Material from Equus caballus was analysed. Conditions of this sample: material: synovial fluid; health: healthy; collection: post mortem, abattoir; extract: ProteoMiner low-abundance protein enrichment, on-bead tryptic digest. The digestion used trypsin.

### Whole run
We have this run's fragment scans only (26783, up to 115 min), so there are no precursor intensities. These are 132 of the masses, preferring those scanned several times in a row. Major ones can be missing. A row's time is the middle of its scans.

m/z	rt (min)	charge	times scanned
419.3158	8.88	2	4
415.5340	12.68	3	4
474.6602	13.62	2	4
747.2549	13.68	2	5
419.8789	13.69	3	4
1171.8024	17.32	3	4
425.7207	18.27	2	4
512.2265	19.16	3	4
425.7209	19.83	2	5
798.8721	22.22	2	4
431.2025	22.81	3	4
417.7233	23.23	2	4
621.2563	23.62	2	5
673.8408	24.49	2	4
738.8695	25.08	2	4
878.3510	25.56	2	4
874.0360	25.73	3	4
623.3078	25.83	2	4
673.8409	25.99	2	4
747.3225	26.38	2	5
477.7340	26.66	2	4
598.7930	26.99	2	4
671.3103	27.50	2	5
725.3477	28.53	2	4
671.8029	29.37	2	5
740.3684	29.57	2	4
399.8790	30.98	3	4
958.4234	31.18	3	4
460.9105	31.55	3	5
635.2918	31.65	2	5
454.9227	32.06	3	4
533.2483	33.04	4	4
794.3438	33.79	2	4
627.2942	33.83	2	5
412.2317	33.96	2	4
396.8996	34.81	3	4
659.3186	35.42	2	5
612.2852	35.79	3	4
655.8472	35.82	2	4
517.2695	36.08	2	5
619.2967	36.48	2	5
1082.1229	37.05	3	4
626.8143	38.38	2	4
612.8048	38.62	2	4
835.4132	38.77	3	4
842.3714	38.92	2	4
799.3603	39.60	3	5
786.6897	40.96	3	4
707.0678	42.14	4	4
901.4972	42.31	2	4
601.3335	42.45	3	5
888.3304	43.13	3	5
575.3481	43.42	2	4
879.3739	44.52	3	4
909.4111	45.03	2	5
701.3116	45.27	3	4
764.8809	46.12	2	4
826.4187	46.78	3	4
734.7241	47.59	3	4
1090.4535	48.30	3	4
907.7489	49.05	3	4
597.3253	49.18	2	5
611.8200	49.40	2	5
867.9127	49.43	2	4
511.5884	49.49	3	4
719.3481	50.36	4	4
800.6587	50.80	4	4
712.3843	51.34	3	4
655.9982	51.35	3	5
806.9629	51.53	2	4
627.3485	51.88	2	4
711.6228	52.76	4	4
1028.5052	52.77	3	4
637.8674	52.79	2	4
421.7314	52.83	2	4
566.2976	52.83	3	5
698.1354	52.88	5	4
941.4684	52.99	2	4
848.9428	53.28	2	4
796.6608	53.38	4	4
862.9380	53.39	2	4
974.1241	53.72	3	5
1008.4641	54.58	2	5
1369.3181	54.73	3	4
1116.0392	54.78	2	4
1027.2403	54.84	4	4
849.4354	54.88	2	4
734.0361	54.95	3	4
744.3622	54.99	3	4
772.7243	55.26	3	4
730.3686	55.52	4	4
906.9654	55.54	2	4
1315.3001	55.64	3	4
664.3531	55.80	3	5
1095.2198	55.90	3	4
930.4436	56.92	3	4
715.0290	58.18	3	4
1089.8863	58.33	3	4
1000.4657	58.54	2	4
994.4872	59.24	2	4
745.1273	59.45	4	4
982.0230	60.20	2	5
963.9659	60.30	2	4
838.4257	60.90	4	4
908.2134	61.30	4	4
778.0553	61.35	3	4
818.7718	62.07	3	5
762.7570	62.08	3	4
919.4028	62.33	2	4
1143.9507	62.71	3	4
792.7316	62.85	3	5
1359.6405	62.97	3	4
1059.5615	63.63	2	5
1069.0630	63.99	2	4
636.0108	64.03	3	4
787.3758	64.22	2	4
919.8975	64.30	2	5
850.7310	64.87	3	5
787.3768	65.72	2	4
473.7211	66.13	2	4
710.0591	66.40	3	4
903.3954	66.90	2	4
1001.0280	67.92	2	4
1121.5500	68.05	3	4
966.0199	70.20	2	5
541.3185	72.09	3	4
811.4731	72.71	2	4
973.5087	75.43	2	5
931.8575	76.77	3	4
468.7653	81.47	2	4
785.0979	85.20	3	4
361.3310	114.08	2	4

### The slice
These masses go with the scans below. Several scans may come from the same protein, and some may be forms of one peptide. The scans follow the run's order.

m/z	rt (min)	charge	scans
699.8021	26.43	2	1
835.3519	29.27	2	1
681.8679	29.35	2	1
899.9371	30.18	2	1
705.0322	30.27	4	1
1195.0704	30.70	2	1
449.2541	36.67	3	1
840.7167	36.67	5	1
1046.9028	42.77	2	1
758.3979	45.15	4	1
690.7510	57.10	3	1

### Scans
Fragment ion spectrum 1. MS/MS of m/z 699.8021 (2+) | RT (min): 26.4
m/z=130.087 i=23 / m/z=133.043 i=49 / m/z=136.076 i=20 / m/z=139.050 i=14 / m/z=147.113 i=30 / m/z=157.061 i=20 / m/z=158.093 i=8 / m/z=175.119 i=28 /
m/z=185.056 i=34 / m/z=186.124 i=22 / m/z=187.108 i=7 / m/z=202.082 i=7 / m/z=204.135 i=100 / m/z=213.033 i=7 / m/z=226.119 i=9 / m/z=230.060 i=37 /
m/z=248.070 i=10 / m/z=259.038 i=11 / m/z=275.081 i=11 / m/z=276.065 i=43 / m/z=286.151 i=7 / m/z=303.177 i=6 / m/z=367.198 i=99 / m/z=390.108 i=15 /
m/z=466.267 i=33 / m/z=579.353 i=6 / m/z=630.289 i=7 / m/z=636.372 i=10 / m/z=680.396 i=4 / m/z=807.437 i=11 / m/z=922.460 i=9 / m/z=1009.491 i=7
Likeliest peptide: C[+57.0215]DNSDGNGLVYGK [99%]
Interpreted peaks: 147.113 y1, 204.135 y2, 367.198 y3, 466.267 y4, 579.353 y5, 636.372 y6, 807.437 y8, 922.460 y9, 1009.491 y10, 276.065 b2, 390.108 b3, 130.087 y1-NH3, 186.124 y2-H2O, 187.108 y2-NH3, 133.043 a1, 248.070 a2, 202.082 internal NS, 136.076 Y immonium

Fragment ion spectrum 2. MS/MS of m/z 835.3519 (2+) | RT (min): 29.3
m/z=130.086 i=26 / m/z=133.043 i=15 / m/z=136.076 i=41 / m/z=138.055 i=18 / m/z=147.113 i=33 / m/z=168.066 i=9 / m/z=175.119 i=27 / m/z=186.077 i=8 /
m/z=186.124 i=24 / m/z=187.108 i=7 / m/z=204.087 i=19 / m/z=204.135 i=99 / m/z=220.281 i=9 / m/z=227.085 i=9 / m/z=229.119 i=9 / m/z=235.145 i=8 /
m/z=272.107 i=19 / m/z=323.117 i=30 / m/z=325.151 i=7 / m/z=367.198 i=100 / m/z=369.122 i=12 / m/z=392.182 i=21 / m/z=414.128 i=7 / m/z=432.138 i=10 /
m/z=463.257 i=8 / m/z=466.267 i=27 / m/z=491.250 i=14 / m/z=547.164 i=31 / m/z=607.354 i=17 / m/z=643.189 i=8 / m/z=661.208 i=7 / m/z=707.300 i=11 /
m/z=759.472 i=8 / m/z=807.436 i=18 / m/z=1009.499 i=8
Compared with scan 1, the neutral mass is about 271.10 Da heavier. Shared peaks include that scan's y1, y2, y3, y4, y8 and y10. Moved by the same mass: that scan's b2 to 547.164 (b4 here), b3 to 661.208 (b5 here).
Likeliest peptide: C[+39.9949]KC[+57.0215]DNSDGNGLVYGK [75%]
Interpreted peaks: 147.113 y1, 204.135 y2, 367.198 y3, 466.267 y4, 807.436 y8, 1009.499 y10, 272.107 b2, 432.138 b3, 547.164 b4, 661.208 b5, 130.086 y1-NH3, 186.124 y2-H2O, 187.108 y2-NH3, 414.128 b3-H2O, 133.043 C(cam) immonium, 136.076 Y immonium

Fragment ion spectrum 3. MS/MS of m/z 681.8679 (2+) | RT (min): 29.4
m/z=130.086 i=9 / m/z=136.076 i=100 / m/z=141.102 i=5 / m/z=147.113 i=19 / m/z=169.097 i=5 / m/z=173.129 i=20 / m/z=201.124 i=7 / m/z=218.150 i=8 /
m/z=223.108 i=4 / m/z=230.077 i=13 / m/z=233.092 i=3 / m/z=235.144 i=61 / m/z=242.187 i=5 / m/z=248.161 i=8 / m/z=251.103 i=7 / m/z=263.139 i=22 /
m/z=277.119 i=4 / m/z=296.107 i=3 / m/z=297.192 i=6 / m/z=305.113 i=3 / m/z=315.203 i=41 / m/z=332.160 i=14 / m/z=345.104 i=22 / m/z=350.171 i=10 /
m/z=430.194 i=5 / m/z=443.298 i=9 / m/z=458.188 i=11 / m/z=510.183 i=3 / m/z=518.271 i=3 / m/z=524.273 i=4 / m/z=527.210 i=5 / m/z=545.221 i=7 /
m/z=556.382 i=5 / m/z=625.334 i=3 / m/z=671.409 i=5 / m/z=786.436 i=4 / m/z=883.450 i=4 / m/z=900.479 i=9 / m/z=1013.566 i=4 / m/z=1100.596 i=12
Likeliest peptide: VYSLNDDLKPAK [99%]
Interpreted peaks: 147.113 y1, 218.150 y2, 315.203 y3, 443.298 y4, 556.382 y5, 671.409 y6, 786.436 y7, 900.479 y8, 1013.566 y9, 1100.596 y10, 263.139 b2, 350.171 b3, 130.086 y1-NH3, 201.124 y2-NH3, 297.192 y3-H2O, 883.450 y8-NH3, 332.160 b3-H2O, 235.144 a2, 141.102 internal PA-CO, 169.097 internal PA, 223.108 internal YS-CO, 230.077 internal ND, 233.092 internal YS-H2O, 242.187 internal LK, 251.103 internal YS, 345.104 internal NDD, 430.194 internal SLND, 458.188 internal LNDD, 136.076 Y immonium

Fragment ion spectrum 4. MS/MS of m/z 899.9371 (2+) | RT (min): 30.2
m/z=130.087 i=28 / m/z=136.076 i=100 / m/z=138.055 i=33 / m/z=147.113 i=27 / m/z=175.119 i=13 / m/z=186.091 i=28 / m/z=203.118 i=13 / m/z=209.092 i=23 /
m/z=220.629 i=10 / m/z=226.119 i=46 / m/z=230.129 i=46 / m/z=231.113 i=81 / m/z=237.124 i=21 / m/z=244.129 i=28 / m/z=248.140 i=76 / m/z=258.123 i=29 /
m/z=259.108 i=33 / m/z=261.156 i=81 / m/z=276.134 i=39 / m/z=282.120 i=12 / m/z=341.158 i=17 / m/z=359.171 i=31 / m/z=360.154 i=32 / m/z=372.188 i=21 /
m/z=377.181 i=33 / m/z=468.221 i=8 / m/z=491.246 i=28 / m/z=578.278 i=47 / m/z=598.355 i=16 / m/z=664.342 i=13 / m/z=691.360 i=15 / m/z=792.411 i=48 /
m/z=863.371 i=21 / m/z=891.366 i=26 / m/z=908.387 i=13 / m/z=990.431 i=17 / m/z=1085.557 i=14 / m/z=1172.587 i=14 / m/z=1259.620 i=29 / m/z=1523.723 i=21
Likeliest peptide: QFTYSSGHVTLSTENK [99%]
Interpreted peaks: 147.113 y1, 261.156 y2, 491.246 y4, 578.278 y5, 691.360 y6, 792.411 y7, 1085.557 y10, 1172.587 y11, 1259.620 y12, 1523.723 y14, 276.134 b2, 377.181 b3, 908.387 b8, 130.087 y1-NH3, 244.129 y2-NH3, 372.188 y3-H2O, 258.123 b2-H2O, 259.108 b2-NH3, 359.171 b3-H2O, 360.154 b3-NH3, 891.366 b8-NH3, 990.431 b9-NH3, 248.140 a2, 282.120 internal SGH, 136.076 Y immonium

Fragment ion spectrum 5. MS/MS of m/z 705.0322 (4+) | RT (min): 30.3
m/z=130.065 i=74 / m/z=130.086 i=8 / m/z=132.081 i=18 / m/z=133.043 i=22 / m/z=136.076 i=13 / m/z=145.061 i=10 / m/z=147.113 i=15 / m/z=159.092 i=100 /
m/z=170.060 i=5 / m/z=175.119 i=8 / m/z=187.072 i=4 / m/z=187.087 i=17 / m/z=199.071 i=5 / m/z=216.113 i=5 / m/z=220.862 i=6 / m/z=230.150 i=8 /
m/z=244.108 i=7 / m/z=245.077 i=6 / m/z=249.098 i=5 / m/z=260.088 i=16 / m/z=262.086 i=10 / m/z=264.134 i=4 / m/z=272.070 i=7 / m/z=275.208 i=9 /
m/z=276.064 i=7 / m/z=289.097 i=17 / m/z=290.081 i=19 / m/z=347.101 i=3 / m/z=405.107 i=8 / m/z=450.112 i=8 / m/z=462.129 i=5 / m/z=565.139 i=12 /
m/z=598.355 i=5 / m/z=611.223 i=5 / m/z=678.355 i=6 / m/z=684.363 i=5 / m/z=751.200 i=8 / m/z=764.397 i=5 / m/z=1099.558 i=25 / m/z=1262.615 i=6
Likeliest peptide: C[+57.0215]EC[+57.0215]DEGWSGDAC[+57.0215]QYPTHC[+57.0215]DLTKK [90%]
Interpreted peaks: 147.113 y1, 275.208 y2, 764.397 y6, 1099.558 y9, 1262.615 y10, 290.081 b2, 450.112 b3, 565.139 b4, 751.200 b6, 130.086 y1-NH3, 272.070 b2-H2O, 133.043 a1, 262.086 a2, 145.061 internal SG, 187.072 internal EG, 216.113 internal GW-CO, 230.150 internal TK, 244.108 internal GW, 245.077 internal DE, 260.088 internal SGD, 276.064 internal C[+57.0215]D, 289.097 internal C[+57.0215]Q, 347.101 internal DAC[+57.0215], 405.107 internal EC[+57.0215]D, 462.129 internal C[+57.0215]DEG, 611.223 internal PTHC[+57.0215]D, 136.076 Y immonium, 159.092 W immonium

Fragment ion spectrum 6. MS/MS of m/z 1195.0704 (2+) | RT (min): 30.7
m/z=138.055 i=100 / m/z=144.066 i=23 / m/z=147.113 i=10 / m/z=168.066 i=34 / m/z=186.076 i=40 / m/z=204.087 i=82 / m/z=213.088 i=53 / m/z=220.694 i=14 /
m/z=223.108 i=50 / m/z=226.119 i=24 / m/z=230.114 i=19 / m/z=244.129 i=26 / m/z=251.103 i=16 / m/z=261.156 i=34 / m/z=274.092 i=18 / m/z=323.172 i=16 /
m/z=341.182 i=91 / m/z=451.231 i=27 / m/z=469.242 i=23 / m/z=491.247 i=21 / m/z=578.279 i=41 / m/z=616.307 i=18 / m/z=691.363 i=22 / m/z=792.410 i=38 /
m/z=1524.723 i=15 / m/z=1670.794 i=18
Relative to scan 4, the neutral mass is about 590.27 Da heavier. Recurring here: that scan's y1, y2, y4, y5, y6 and y7.
Likeliest peptide: SYPDKQFTYSSGHVTLSTENK [90%]
Interpreted peaks: 147.113 y1, 261.156 y2, 491.247 y4, 578.279 y5, 691.363 y6, 792.410 y7, 1670.794 y15, 251.103 b2, 244.129 y2-NH3, 223.108 a2, 341.182 internal PDK, 469.242 internal PDKQ, 616.307 internal PDKQF

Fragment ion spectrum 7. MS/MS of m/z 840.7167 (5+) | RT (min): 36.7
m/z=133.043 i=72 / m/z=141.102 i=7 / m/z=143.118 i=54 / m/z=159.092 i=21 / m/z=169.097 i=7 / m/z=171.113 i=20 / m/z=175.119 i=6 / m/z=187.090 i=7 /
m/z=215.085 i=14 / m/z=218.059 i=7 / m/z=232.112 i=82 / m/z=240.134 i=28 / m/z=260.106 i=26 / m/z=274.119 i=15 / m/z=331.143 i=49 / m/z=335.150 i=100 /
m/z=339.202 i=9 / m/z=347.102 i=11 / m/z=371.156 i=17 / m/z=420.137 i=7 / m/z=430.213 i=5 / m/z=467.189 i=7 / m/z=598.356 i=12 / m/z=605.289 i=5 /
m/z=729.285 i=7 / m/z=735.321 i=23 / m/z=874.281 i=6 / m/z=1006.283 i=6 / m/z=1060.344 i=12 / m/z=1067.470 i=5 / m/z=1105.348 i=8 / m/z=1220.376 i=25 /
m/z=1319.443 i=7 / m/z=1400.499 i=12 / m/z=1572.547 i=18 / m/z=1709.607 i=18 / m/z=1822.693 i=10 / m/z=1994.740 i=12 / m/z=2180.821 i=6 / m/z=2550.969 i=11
Likeliest peptide: GIC[+57.0215]VC[+57.0215]GEC[+57.0215]SC[+57.0215]HDVDPTGDWGDIHGDTC[+57.0215]EC[+57.0215]DERDC[+57.0215]R [90%]
Interpreted peaks: 175.119 y1, 335.150 y2, 735.321 y5, 1400.499 y10, 1572.547 y12, 1709.607 y13, 1822.693 y14, 1994.740 y16, 2180.821 y17, 2550.969 y21, 171.113 b2, 331.143 b3, 430.213 b4, 143.118 a2, 218.059 internal C[+57.0215]G, 232.112 internal C[+57.0215]V-CO, 260.106 internal C[+57.0215]V, 347.102 internal C[+57.0215]GE, 371.156 internal DPTG, 420.137 internal C[+57.0215]VC[+57.0215], 467.189 internal HDVD, 133.043 C(cam) immonium, 159.092 W immonium

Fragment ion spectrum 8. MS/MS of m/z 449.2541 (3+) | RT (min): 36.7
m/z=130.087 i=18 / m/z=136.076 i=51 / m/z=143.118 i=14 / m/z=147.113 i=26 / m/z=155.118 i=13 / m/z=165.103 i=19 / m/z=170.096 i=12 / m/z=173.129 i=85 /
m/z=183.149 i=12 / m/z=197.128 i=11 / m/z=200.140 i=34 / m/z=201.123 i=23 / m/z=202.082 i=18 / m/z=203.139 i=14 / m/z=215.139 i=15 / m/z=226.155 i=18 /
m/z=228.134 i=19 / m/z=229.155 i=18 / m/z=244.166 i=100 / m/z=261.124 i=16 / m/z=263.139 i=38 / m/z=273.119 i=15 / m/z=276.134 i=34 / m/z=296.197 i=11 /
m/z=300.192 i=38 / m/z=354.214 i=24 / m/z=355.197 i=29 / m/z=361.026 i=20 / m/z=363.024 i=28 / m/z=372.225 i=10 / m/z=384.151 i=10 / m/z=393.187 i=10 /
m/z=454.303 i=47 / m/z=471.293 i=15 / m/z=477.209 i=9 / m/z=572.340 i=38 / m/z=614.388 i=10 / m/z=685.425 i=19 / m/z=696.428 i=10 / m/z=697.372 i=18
Likeliest peptide: FQNSAILTVQPK [99%]
Interpreted peaks: 147.113 y1, 244.166 y2, 372.225 y3, 471.293 y4, 572.340 y5, 685.425 y6, 276.134 b2, 477.209 b4, 130.087 y1-NH3, 226.155 y2-H2O, 354.214 y3-H2O, 355.197 y3-NH3, 273.119 internal NSA

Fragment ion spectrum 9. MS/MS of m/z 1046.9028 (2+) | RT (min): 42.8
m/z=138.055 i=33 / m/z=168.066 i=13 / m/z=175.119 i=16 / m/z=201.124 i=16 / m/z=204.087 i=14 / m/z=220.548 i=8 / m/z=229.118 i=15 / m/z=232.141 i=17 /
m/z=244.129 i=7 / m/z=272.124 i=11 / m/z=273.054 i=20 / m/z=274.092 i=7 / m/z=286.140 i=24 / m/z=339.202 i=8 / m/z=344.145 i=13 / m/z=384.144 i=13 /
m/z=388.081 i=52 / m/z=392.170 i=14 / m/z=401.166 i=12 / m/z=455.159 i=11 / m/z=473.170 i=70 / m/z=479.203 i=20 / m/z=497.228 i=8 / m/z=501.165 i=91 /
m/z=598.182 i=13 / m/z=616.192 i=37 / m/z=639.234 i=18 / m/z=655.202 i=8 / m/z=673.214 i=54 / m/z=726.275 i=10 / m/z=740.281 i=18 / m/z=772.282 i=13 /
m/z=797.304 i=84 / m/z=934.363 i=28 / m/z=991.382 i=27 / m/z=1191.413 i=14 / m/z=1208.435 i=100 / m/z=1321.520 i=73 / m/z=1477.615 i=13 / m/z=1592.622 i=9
Likeliest peptide: C[+39.9949]EDLDGVIC[+57.0215]GGHGTC[+57.0215]SC[+57.0215]GR [75%]
Interpreted peaks: 175.119 y1, 232.141 y2, 392.170 y3, 479.203 y4, 639.234 y5, 740.281 y6, 797.304 y7, 934.363 y8, 991.382 y9, 1208.435 y11, 1321.520 y12, 1477.615 y14, 1592.622 y15, 273.054 b2, 388.081 b3, 501.165 b4, 616.192 b5, 673.214 b6, 772.282 b7, 1191.413 y11-NH3, 598.182 b5-H2O, 655.202 b6-H2O, 473.170 a4, 201.124 internal DL-CO, 229.118 internal DL, 272.124 internal DGV, 286.140 internal LDG, 344.145 internal DLD, 401.166 internal DLDG

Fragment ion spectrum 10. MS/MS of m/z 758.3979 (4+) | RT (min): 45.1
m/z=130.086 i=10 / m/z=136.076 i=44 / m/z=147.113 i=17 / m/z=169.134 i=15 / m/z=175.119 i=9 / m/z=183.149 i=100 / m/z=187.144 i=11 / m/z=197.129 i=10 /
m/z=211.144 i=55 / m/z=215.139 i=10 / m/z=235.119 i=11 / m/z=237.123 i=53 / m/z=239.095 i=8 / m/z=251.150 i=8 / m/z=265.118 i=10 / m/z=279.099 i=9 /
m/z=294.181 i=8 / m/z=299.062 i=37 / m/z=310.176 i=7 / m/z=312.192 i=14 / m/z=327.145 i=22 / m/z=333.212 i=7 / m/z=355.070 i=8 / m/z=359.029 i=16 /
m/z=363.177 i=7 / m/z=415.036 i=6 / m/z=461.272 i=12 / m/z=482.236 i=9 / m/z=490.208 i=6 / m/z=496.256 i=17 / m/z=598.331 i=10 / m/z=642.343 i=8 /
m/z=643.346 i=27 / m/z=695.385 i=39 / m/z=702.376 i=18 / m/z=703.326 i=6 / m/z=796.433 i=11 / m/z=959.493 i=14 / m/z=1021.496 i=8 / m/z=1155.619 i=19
Likeliest peptide: IPITYDNGFLFIHTDKPVYTPHQSVK [90%]
Interpreted peaks: 147.113 y1, 333.212 y3, 461.272 y4, 598.331 y5, 695.385 y6, 796.433 y7, 959.493 y8, 1155.619 y10, 211.144 b2, 1021.496 b9, 130.086 y1-NH3, 183.149 a2, 169.134 internal PV-CO, 187.144 internal IT-CO, 197.129 internal PV, 215.139 internal IT, 235.119 internal PH, 237.123 internal TY-CO, 251.150 internal IH, 265.118 internal TY, 279.099 internal YD, 294.181 internal PIT-H2O, 312.192 internal PIT, 363.177 internal PHQ, 482.236 internal HTDK, 136.076 Y immonium

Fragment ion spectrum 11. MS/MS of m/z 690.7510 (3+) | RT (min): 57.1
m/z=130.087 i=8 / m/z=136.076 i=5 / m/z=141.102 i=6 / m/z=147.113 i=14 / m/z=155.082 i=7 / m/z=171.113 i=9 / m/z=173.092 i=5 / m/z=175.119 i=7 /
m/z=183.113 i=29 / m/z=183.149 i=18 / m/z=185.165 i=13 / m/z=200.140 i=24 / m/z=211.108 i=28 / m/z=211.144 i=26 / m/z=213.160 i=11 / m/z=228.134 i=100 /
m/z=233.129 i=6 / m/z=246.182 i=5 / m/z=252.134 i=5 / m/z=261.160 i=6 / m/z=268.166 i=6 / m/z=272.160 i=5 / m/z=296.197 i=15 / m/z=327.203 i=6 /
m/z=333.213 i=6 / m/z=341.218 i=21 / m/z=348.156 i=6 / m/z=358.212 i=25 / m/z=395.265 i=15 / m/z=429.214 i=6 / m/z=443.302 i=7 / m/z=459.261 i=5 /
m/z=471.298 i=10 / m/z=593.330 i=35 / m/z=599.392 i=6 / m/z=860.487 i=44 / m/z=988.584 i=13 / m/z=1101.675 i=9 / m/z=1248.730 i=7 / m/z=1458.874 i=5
Likeliest peptide: LNLVATPLFLKPGIPYSVK [99%]
Interpreted peaks: 147.113 y1, 246.182 y2, 333.213 y3, 593.330 y5, 860.487 y8, 988.584 y9, 1101.675 y10, 1248.730 y11, 1458.874 y13, 228.134 b2, 341.218 b3, 130.087 y1-NH3, 211.108 b2-NH3, 200.140 a2, 155.082 internal PG, 171.113 internal VA, 173.092 internal AT, 183.149 internal PL-CO, 185.165 internal LV-CO, 211.144 internal PL, 213.160 internal LV, 261.160 internal LF, 268.166 internal PGI, 272.160 internal VAT, 327.203 internal NLV, 348.156 internal PYS, 358.212 internal PLF, 459.261 internal TPLF, 471.298 internal PLFL, 599.392 internal PLFLK, 136.076 Y immonium

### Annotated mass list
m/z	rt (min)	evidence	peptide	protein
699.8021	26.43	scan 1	C[+57.0215]DNSDGNGLVYGK	ITGBL1
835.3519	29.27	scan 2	C[+39.9949]KC[+57.0215]DNSDGNGLVYGK (uncertain)	ITGBL1, if the peptide is right
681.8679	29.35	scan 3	VYSLNDDLKPAK	Complement C5 (A0A9L0RMF3)
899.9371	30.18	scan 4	QFTYSSGHVTLSTENK	Complement C5 (A0A9L0RMF3)
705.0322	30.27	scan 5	C[+57.0215]EC[+57.0215]DEGWSGDAC[+57.0215]QYPTHC[+57.0215]DLTKK	ITGBL1
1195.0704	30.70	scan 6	SYPDKQFTYSSGHVTLSTENK	Complement C5 (A0A9L0RMF3)
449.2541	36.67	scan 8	FQNSAILTVQPK	Complement C5 (A0A9L0RMF3)
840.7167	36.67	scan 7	GIC[+57.0215]VC[+57.0215]GEC[+57.0215]SC[+57.0215]HDVDPTGDWGDIHGDTC[+57.0215]EC[+57.0215]DERDC[+57.0215]R	ITGBL1
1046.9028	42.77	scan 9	C[+39.9949]EDLDGVIC[+57.0215]GGHGTC[+57.0215]SC[+57.0215]GR (uncertain)	ITGBL1, if the peptide is right
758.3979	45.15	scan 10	IPITYDNGFLFIHTDKPVYTPHQSVK	Complement C5 (A0A9L0RMF3)
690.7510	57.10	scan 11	LNLVATPLFLKPGIPYSVK	Complement C5 (A0A9L0RMF3)

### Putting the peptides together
- Scans 1, 5 and 7: 3 peptides of Integrin beta-like protein 1 (ITGBL1, A0A9L0SZM1). These scans cover residues 115-137, 164-176 and 243-277 of its 494 residues. Scans 2 and 9 may belong here too.
- Scans 3, 4, 6, 8, 10 and 11: 6 peptides of Complement C5 (C5, A0A9L0RMF3). These scans cover residues 58-90, 117-142, 145-156 and 354-372 of its 1679 residues.